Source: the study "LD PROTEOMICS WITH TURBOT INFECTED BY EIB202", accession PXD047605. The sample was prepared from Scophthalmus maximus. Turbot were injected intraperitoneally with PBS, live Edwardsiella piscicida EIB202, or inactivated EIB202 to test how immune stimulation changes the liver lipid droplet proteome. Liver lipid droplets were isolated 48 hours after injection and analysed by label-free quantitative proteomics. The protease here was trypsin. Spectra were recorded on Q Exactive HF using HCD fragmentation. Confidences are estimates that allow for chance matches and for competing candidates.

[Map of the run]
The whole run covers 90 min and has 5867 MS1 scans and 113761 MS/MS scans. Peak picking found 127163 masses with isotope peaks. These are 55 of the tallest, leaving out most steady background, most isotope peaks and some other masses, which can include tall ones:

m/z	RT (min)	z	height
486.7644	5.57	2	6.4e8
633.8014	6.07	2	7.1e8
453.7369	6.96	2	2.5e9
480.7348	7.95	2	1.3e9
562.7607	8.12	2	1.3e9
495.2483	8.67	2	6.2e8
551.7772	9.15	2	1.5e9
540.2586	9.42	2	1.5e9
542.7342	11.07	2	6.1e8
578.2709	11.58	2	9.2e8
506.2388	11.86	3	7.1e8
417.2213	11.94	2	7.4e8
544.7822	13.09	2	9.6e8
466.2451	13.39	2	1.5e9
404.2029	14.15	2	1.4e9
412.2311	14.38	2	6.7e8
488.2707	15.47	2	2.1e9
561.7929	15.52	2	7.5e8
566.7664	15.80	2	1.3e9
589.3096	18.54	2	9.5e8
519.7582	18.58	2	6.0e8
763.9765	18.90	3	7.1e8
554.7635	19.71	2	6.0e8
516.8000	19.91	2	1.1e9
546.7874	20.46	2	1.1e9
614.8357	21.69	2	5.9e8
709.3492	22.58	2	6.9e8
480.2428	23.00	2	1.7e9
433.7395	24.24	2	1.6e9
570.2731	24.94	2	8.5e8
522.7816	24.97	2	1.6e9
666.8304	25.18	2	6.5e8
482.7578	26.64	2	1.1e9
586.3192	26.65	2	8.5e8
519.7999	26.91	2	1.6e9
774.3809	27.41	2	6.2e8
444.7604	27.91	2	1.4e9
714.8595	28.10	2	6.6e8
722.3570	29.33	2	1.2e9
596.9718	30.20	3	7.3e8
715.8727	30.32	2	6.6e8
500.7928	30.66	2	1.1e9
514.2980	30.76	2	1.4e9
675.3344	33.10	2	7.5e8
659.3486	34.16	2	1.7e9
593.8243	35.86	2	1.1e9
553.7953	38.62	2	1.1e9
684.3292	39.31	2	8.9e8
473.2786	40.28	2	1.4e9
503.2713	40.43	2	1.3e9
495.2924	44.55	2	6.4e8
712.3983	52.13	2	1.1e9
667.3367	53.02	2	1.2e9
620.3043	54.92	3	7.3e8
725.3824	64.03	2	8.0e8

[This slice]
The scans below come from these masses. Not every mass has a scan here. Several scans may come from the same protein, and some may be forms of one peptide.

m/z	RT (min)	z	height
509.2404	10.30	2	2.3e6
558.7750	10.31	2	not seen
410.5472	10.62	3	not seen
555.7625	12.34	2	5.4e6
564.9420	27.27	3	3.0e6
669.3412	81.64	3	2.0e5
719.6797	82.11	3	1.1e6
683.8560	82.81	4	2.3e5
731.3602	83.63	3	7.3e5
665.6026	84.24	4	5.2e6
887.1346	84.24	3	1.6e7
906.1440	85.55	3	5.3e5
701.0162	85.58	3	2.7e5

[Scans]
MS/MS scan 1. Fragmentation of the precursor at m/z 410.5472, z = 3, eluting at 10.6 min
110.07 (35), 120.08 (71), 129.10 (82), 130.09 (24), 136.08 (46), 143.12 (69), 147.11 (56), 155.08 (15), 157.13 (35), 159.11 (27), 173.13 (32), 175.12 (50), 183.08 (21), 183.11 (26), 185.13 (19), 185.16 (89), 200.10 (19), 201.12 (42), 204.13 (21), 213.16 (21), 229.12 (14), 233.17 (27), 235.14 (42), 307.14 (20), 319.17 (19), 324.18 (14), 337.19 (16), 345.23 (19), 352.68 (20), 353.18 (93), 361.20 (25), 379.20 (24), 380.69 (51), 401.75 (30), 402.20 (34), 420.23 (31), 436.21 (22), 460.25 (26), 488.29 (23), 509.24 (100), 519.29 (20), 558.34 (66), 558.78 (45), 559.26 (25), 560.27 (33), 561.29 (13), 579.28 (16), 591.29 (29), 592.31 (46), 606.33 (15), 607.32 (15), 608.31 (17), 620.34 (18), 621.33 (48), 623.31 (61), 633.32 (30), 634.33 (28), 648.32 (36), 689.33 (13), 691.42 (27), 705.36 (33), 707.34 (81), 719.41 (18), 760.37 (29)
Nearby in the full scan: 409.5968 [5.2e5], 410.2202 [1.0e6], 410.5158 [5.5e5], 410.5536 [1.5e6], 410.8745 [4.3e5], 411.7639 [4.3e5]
Sequence: IVGAEHYDVAR
Match confidence: 99%
Other possibilities: n/a
Fragment assignments: imm H 110.07, imm Y 136.08, y1 175.12, a2 185.16, b2 213.16, y3 345.23, y6 2+ 380.69, y7-H2O 2+ 436.21, y4 460.25, y9 2+ 509.24, y10 2+ 558.78, b6 607.32, y5 623.31, y6 760.37

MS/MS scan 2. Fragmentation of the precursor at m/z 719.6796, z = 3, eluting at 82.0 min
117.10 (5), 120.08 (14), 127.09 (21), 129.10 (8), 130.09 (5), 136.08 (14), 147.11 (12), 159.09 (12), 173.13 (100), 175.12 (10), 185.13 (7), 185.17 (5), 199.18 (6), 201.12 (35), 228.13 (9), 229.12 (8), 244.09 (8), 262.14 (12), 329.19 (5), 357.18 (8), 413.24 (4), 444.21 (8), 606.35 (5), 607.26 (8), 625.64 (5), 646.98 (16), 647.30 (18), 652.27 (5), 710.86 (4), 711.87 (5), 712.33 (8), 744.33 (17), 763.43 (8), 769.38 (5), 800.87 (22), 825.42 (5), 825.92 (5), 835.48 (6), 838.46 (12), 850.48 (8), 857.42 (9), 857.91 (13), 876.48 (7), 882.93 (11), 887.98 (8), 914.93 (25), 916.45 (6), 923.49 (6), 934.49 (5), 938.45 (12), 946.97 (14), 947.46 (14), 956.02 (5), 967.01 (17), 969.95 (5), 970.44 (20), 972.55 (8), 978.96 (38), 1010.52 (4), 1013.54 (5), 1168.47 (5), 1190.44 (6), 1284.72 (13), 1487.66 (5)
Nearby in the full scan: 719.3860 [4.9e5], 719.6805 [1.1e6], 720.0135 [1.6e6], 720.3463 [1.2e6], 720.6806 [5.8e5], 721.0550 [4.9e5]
Sequence: SLQDIIAILGM[Oxidation]DELSEEDK with a sodium ion in place of a proton (+21.982 Da) (unlocalised)
Match confidence: 90%
Other possibilities: n/a
Fragment assignments: y1-H2O 129.10, y1-NH3 130.09, y1 147.11, a2 173.13, internal IA 185.13, b2 201.12, internal DI 229.12, internal QD 244.09, y2 262.14, b3 329.19, internal LQD 357.18, internal DIIA 413.24, b4 444.21, y5 607.26, y11 2+ 652.27, y13-CH4SO 2+ 712.33, y13 2+ 744.33, y14 2+ 800.87, y16-CH4SO 2+ 882.93, y16 2+ 914.93, y17-H2O 2+ 969.95, y17-NH3 2+ 970.44, y17 2+ 978.96, y10 1190.44, y13 1487.66

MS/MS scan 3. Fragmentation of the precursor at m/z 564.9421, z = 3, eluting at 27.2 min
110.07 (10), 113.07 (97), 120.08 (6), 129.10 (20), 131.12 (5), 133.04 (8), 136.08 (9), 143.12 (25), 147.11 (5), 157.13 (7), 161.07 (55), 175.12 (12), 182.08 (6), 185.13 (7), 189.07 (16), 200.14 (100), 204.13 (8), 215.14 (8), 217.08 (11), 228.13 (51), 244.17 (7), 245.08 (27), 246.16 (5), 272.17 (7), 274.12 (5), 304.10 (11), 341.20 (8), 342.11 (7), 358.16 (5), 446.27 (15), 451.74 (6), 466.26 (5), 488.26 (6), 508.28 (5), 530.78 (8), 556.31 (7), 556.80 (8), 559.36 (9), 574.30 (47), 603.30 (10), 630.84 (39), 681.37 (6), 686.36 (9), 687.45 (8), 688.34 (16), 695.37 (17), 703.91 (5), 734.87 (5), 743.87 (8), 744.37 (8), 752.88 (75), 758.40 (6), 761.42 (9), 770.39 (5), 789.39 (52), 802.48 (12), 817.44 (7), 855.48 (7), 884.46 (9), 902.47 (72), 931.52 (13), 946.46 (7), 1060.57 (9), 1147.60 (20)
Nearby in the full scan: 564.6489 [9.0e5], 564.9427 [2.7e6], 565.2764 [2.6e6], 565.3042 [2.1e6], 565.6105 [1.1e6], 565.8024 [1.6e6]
Sequence: GMDELSEEDKLTVAR
Match confidence: 99%
Other possibilities: n/a
Fragment assignments: a2 161.07, y1 175.12, b2 189.07, y2 246.16, b3 304.10, internal DEL 358.16, y4 446.27, y8 2+ 466.26, y9 2+ 530.78, y5 559.36, y10 2+ 574.30, y11 2+ 630.84, y12-H2O 2+ 686.36, y6 687.45, y12 2+ 695.37, y13-H2O 2+ 743.87, y13-NH3 2+ 744.37, y13 2+ 752.88, y7 802.48, y8 931.52, y9 1060.57, y10 1147.60

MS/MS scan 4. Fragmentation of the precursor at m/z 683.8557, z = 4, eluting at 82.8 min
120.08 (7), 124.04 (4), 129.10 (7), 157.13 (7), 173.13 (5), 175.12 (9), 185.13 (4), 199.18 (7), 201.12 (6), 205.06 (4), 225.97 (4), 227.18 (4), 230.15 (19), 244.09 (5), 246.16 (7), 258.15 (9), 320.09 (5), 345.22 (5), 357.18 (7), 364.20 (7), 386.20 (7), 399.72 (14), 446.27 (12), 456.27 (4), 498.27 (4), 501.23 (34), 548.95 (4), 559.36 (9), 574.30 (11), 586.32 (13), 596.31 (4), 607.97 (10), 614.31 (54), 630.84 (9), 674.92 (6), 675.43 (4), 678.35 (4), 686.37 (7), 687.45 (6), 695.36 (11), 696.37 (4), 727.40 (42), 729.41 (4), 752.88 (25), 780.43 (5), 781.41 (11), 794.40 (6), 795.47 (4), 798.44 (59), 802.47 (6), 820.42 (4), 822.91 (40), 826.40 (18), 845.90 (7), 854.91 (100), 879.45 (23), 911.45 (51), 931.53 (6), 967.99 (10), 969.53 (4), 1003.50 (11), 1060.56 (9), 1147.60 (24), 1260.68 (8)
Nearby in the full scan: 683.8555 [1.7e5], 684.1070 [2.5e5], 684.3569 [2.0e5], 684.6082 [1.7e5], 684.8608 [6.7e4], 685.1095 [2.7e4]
Against scan 3, this peptide measures about 1039.59 Da heavier. The peaks in common include scan 3's y7, y8, y9, y10, y10 2+, y11 2+, y12 2+ and y13 2+.
Sequence: [Carbamidomethyl]-SLQDIIAILGM[Oxidation]DELSEEDKLTVAR
Match confidence: 65%
Other possibilities: n/a
Fragment assignments: internal IA-CO 157.13, internal LS-CO 173.13, y1 175.12, internal IA 185.13, internal II-CO 199.18, internal LS 201.12, internal GM[Oxidation] 205.06, internal II 227.18, a2 230.15, internal QD 244.09, y2 246.16, b2 258.15, internal GM[Oxidation]D 320.09, y3 345.22, internal LQD 357.18, b3 386.20, y4 446.27, b4 501.23, y5 559.36, y10 2+ 574.30, b5-H2O 596.31, y16 3+ 607.97, b5 614.31, y11 2+ 630.84, y12-H2O 2+ 686.37, y6 687.45, y12 2+ 695.36, b6 727.40, y13 2+ 752.88, b7-H2O 780.43, b7-NH3 781.41, y14-CH4SO 2+ 794.40, b7 798.44, y7 802.47, y15-CH4SO 2+ 822.91, y14 2+ 826.40, y15-H2O 2+ 845.90, y15 2+ 854.91, y16-CH4SO 2+ 879.45, y16 2+ 911.45, y8 931.53, y17 2+ 967.99, y18 2+ 1003.50, y9 1060.56, y10 1147.60, y11 1260.68

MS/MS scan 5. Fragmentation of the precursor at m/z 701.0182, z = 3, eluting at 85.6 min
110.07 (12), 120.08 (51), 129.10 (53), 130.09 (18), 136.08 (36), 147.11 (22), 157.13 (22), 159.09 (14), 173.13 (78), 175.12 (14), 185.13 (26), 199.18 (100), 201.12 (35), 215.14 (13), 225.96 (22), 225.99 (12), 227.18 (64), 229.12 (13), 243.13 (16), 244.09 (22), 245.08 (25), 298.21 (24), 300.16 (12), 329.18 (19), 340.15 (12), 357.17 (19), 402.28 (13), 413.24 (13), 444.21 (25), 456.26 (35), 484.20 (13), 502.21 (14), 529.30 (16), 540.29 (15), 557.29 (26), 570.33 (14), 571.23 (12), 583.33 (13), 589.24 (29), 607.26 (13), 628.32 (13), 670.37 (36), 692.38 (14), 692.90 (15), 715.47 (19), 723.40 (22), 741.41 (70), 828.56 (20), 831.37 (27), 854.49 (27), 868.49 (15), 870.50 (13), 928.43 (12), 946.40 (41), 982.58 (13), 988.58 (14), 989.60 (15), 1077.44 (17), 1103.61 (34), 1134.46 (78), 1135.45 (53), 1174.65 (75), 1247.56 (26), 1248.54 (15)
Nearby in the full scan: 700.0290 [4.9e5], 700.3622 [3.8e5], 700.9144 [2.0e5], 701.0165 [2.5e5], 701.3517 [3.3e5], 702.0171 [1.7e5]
Sequence: SLQDIIAILGMDELSEED[Dehydrated]K
Match confidence: 40%
Other possibilities: SLQDIIAILGMDELSE[Dehydrated]EDK 20%; SLQDIIAILGMDELSEE[Dehydrated]DK 20%
Localization is not certain.
Fragment assignments (best match): y1-H2O 129.10, y1-NH3 130.09, y1 147.11, a2 173.13, b2 201.12, internal IIA 298.21, b3 329.18, internal LQD 357.17, internal DIIA 413.24, b4 444.21, y4-H2O 484.20, y4 502.21, a5 529.30, b5 557.29, y5-H2O 571.23, y5 589.24, b6 670.37, b7-H2O 723.40, b7 741.41, y7 831.37, b8 854.49, y8 946.40, y9 1077.44, y10 1134.46, y11 1247.56

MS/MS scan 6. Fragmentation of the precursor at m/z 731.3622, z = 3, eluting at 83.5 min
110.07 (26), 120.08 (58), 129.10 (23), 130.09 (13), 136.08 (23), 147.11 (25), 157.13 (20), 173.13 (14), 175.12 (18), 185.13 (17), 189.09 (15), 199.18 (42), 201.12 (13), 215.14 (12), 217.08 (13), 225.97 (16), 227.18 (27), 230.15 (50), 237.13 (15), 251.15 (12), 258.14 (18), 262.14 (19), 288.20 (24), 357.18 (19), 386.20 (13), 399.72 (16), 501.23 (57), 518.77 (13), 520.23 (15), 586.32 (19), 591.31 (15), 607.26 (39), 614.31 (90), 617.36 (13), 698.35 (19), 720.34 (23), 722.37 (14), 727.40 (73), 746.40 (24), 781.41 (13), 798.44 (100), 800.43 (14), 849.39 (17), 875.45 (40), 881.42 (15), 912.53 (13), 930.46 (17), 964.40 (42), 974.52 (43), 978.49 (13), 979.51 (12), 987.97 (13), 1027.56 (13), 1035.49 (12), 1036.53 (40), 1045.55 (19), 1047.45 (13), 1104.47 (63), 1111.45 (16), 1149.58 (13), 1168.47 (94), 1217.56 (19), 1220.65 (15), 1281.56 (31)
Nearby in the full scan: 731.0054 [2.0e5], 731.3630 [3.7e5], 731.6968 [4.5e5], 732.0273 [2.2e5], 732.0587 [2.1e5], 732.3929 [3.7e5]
Relative to scan 2, the neutral mass is about 35.05 Da heavier. Shared peaks include scan 2's y1, y2 and y5.
Sequence: [Carbamidomethyl]-SLQDIIAILGM[Oxidation]DELSEEDK
Match confidence: 70%
Other possibilities: n/a
Fragment assignments: y1-H2O 129.10, y1-NH3 130.09, y1 147.11, internal IA-CO 157.13, internal LS-CO 173.13, internal IA 185.13, internal SE-CO 189.09, internal II-CO 199.18, internal LS 201.12, internal SE 217.08, internal II 227.18, a2 230.15, b2 258.14, y2 262.14, internal LQD 357.18, b3 386.20, b4 501.23, y4 520.23, a5 586.32, y5 607.26, b5 614.31, y6 720.34, b6 727.40, b7-NH3 781.41, b7 798.44, y7 849.39, y8 964.40, y9-CH4SO 1047.45, y10-CH4SO 1104.47, y9 1111.45, y10 1168.47, y11-CH4SO 1217.56, y11 1281.56

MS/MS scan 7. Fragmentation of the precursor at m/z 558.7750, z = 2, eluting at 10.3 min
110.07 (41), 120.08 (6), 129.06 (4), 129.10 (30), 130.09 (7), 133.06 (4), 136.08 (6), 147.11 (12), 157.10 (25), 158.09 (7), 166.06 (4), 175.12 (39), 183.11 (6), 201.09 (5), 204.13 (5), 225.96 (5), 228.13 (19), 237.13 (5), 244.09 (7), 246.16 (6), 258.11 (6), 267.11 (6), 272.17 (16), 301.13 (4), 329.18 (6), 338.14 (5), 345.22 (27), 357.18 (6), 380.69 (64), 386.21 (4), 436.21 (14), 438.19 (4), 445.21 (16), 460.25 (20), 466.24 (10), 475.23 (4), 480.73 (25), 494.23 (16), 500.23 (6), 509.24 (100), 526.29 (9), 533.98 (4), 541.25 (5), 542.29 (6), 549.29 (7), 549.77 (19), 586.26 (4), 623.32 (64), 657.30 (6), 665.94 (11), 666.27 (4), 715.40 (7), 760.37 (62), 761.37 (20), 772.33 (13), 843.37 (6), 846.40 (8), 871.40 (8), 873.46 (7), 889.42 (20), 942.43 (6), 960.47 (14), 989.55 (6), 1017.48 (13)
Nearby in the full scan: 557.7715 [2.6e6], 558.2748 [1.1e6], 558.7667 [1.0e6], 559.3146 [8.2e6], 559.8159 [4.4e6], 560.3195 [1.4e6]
Relative to scan 1, the neutral mass is about 113.08 Da lighter. Recurring here: scan 1's y1, y3, y4, y5, y6, y6 2+ and y9 2+. Moved by the same mass: scan 1's b6 to 494.23 (b5 here).
Sequence: VGAEHYDVAR
Match confidence: 99%
Other possibilities: n/a
Fragment assignments: imm H 110.07, internal GA 129.06, a2 129.10, imm Y 136.08, b2 157.10, y1-NH3 158.09, y1 175.12, internal AE 201.09, b3 228.13, y2 246.16, internal GAE 258.11, internal EH 267.11, a4 329.18, internal AEH 338.14, y3 345.22, b4 357.18, y6 2+ 380.69, y7 2+ 445.21, y4 460.25, a5 466.24, y8 2+ 480.73, b5 494.23, y9-H2O 2+ 500.23, y9 2+ 509.24, parent-H2O 2+ 549.77, y5 623.32, b6 657.30, y6 760.37, b7 772.33, b8 871.40, y7 889.42, b9 942.43, y8 960.47, y9 1017.48

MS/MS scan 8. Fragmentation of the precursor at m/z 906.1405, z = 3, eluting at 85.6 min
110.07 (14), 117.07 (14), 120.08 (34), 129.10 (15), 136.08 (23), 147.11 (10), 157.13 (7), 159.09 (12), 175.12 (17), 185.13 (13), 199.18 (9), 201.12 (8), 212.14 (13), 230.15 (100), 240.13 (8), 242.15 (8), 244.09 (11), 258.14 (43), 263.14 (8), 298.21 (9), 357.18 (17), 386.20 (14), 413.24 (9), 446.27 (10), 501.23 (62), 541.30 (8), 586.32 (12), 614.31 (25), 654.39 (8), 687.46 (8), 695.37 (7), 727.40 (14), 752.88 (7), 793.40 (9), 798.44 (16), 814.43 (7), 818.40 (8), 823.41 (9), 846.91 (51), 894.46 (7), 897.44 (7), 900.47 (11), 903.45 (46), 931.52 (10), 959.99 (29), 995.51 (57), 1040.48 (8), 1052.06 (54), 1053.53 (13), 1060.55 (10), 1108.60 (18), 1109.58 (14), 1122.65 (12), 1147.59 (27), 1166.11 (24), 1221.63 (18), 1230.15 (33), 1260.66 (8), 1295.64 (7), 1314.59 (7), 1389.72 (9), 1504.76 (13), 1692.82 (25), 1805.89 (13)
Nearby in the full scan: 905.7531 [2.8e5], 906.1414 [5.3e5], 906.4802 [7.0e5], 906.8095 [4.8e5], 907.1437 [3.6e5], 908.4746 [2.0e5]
Compared with scan 3, the neutral mass is about 1023.60 Da heavier. Recurring here: scan 3's y1, y4, y6, y8, y9, y10, y12 2+ and y13 2+.
Sequence: [Carbamidomethyl]-SLQDIIAILGMDELSEEDKLTVAR
Match confidence: 75%
Other possibilities: n/a
Fragment assignments: a1 117.07, internal IA-CO 157.13, y1 175.12, internal IA 185.13, internal LS 201.12, a2 230.15, b2-H2O 240.13, internal LQ 242.15, internal QD 244.09, b2 258.14, internal IIA 298.21, internal LQD 357.18, b3 386.20, internal DIIA 413.24, y4 446.27, b4 501.23, a5 586.32, b5 614.31, y6 687.46, y12 2+ 695.37, b6 727.40, y13 2+ 752.88, b7 798.44, y14 2+ 818.40, y15 2+ 846.91, y16-H2O 2+ 894.46, parent-NH3 3+ 900.47, y16 2+ 903.45, y8 931.52, y17 2+ 959.99, y18 2+ 995.51, y19 2+ 1052.06, y9 1060.55, y20 2+ 1108.60, y10 1147.59, y21 2+ 1166.11, y22-NH3 2+ 1221.63, y22 2+ 1230.15, y11 1260.66, y12 1389.72, y13 1504.76, y15 1692.82, y16 1805.89

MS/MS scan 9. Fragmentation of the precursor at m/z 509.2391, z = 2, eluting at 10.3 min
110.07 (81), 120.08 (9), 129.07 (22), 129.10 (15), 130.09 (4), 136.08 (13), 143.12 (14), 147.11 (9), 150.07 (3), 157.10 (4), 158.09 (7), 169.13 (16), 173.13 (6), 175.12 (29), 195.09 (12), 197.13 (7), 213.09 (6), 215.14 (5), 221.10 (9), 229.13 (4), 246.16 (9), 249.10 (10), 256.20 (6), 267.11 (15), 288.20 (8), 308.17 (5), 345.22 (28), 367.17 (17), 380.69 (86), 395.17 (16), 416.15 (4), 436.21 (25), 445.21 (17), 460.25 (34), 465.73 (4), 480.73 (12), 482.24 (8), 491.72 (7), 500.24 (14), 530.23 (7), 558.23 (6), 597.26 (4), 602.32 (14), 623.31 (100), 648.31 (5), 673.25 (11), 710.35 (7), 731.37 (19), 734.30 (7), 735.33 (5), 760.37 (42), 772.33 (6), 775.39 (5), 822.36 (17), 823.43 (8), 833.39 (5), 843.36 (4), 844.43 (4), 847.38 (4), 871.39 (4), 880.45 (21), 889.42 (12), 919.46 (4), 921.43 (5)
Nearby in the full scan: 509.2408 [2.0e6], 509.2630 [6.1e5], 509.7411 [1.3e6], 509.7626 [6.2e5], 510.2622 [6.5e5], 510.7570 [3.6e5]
Relative to scan 7, this peptide measures about 99.07 Da lighter. Shared peaks include scan 7's y3, y4, y5, y6, y6 2+, y7, y7 2+ and y8 2+. Shifted by that mass: scan 7's b3 to 129.07 (b2 here), b5 to 395.17 (b4 here), b6 to 558.23 (b5 here), b7 to 673.25 (b6 here), b8 to 772.33 (b7 here).
Sequence: GAEHYDVAR
Match confidence: 99%
Other possibilities: n/a
Fragment assignments: imm H 110.07, b2 129.07, imm Y 136.08, y1-NH3 158.09, y1 175.12, y2-NH3 229.13, y2 246.16, internal EH-H2O 249.10, internal EH 267.11, y3 345.22, a4 367.17, y6 2+ 380.69, b4 395.17, y7-H2O 2+ 436.21, y7 2+ 445.21, y4 460.25, y8 2+ 480.73, parent-H2O 2+ 500.24, a5 530.23, b5 558.23, y5 623.31, b6 673.25, y6 760.37, b7 772.33, b8 843.36, y7 889.42

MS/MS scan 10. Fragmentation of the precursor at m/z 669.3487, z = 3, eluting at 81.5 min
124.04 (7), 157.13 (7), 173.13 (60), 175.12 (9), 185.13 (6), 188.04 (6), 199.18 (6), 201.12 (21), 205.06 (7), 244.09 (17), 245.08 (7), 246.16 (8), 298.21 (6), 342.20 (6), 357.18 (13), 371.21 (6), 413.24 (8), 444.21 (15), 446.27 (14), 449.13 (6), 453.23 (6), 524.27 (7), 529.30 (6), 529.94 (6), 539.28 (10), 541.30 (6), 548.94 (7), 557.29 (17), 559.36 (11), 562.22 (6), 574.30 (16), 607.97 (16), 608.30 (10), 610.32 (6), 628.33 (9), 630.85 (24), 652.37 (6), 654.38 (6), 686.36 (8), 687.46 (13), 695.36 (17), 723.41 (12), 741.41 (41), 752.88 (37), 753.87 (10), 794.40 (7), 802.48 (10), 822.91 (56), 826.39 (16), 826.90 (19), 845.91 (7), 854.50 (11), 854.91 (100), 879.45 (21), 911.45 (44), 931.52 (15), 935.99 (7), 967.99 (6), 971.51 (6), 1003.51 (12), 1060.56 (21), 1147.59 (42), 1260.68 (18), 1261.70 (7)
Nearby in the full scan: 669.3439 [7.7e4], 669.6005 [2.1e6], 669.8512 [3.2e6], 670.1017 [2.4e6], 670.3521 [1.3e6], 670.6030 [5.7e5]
Relative to scan 3, the neutral mass is about 313.22 Da heavier. Shared peaks include that scan's y7, y8, y9, y10, y10 2+, y11 2+, y12 2+ and y13 2+.
Sequence: AILGM[Oxidation]DELSEEDKLTVAR
Match confidence: 90%
Other possibilities: n/a
Fragment assignments: a2 157.13, internal LS-CO 173.13, y1 175.12, b2 185.13, internal LS 201.12, internal GM[Oxidation] 205.06, internal DE 245.08, y2 246.16, b3 298.21, y4 446.27, internal GM[Oxidation]DE 449.13, y5 559.36, y10 2+ 574.30, y16 3+ 607.97, y11 2+ 630.85, y12-H2O 2+ 686.36, y6 687.46, y12 2+ 695.36, y13 2+ 752.88, y14-CH4SO 2+ 794.40, y7 802.48, y15-CH4SO 2+ 822.91, y14 2+ 826.39, y15-H2O 2+ 845.91, y15 2+ 854.91, y16-CH4SO 2+ 879.45, y16 2+ 911.45, y8 931.52, y17-CH4SO 2+ 935.99, y17 2+ 967.99, parent 2+ 1003.51, y9 1060.56, y10 1147.59, y11 1260.68

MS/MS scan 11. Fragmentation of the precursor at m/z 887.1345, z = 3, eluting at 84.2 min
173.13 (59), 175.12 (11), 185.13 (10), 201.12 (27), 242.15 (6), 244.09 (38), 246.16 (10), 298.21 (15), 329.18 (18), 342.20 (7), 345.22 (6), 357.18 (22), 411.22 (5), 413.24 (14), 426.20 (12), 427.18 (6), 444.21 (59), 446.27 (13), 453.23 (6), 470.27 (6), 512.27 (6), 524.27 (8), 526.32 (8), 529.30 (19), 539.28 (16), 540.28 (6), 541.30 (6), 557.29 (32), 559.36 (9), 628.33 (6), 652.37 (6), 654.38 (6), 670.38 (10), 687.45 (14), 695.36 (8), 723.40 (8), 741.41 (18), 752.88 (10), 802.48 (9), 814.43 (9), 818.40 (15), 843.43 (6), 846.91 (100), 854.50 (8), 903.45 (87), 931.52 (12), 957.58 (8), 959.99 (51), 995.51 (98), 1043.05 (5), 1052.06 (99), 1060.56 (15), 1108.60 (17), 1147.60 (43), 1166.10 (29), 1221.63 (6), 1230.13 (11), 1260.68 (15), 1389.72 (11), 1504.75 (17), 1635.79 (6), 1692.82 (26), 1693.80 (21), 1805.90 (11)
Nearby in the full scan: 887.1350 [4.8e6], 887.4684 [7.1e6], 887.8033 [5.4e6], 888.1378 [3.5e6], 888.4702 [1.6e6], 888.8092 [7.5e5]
Against scan 3, this peptide measures about 966.58 Da heavier. Recurring here: scan 3's y5, y6, y7, y8, y9, y10, y12 2+ and y13 2+.
Sequence: SLQDIIAILGMDELSEEDKLTVAR
Match confidence: 99%
Other possibilities: n/a
Fragment assignments: a2 173.13, y1 175.12, internal IA 185.13, b2 201.12, internal LQ 242.15, internal QD 244.09, y2 246.16, internal IIA 298.21, b3 329.18, internal DII 342.20, y3 345.22, internal LQD 357.18, internal DIIA 413.24, b4-H2O 426.20, b4-NH3 427.18, b4 444.21, y4 446.27, a5 529.30, b5-H2O 539.28, b5 557.29, y5 559.36, b6-H2O 652.37, b6 670.38, y6 687.45, y12 2+ 695.36, b7-H2O 723.40, b7 741.41, y13 2+ 752.88, y7 802.48, y14 2+ 818.40, y15 2+ 846.91, b8 854.50, y16 2+ 903.45, y8 931.52, y17 2+ 959.99, y18 2+ 995.51, y19-H2O 2+ 1043.05, y19 2+ 1052.06, y9 1060.56, y20 2+ 1108.60, y10 1147.60, y21 2+ 1166.10, y22-NH3 2+ 1221.63, y22 2+ 1230.13, y11 1260.68, y12 1389.72, y13 1504.75, y14 1635.79, y15 1692.82, y16 1805.90

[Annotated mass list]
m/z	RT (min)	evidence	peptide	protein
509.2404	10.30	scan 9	GAEHYDVAR	atp5f1b
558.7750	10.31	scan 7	VGAEHYDVAR	atp5f1b
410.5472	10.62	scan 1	IVGAEHYDVAR	atp5f1b
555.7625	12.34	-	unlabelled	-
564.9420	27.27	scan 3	GMDELSEEDKLTVAR	atp5f1b
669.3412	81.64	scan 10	AILGM[Oxidation]DELSEEDKLTVAR	atp5f1b
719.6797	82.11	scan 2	SLQDIIAILGM[Oxidation]DELSEEDK plus a sodium ion in place of a proton (+21.982 Da), site not determined	atp5f1b
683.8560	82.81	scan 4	[Carbamidomethyl]-SLQDIIAILGM[Oxidation]DELSEEDKLTVAR (uncertain)	atp5f1b, if the peptide is right
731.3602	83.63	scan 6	[Carbamidomethyl]-SLQDIIAILGM[Oxidation]DELSEEDK (uncertain)	atp5f1b, if the peptide is right
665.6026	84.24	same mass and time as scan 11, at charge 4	SLQDIIAILGMDELSEEDKLTVAR	atp5f1b
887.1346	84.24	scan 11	SLQDIIAILGMDELSEEDKLTVAR	atp5f1b
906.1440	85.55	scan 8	[Carbamidomethyl]-SLQDIIAILGMDELSEEDKLTVAR (uncertain)	atp5f1b, if the peptide is right
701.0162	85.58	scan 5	SLQDIIAILGMDELSEED[Dehydrated]K (site uncertain)	atp5f1b

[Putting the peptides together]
- Scans 1, 2, 3, 5, 7, 9, 10 and 11: 7 peptides of ATP synthase subunit beta (atp5f1b, A0A8D3C1A9). These scans cover residues 446-456 and 467-490 of its 562 residues. Scans 4, 6 and 8 may belong here too.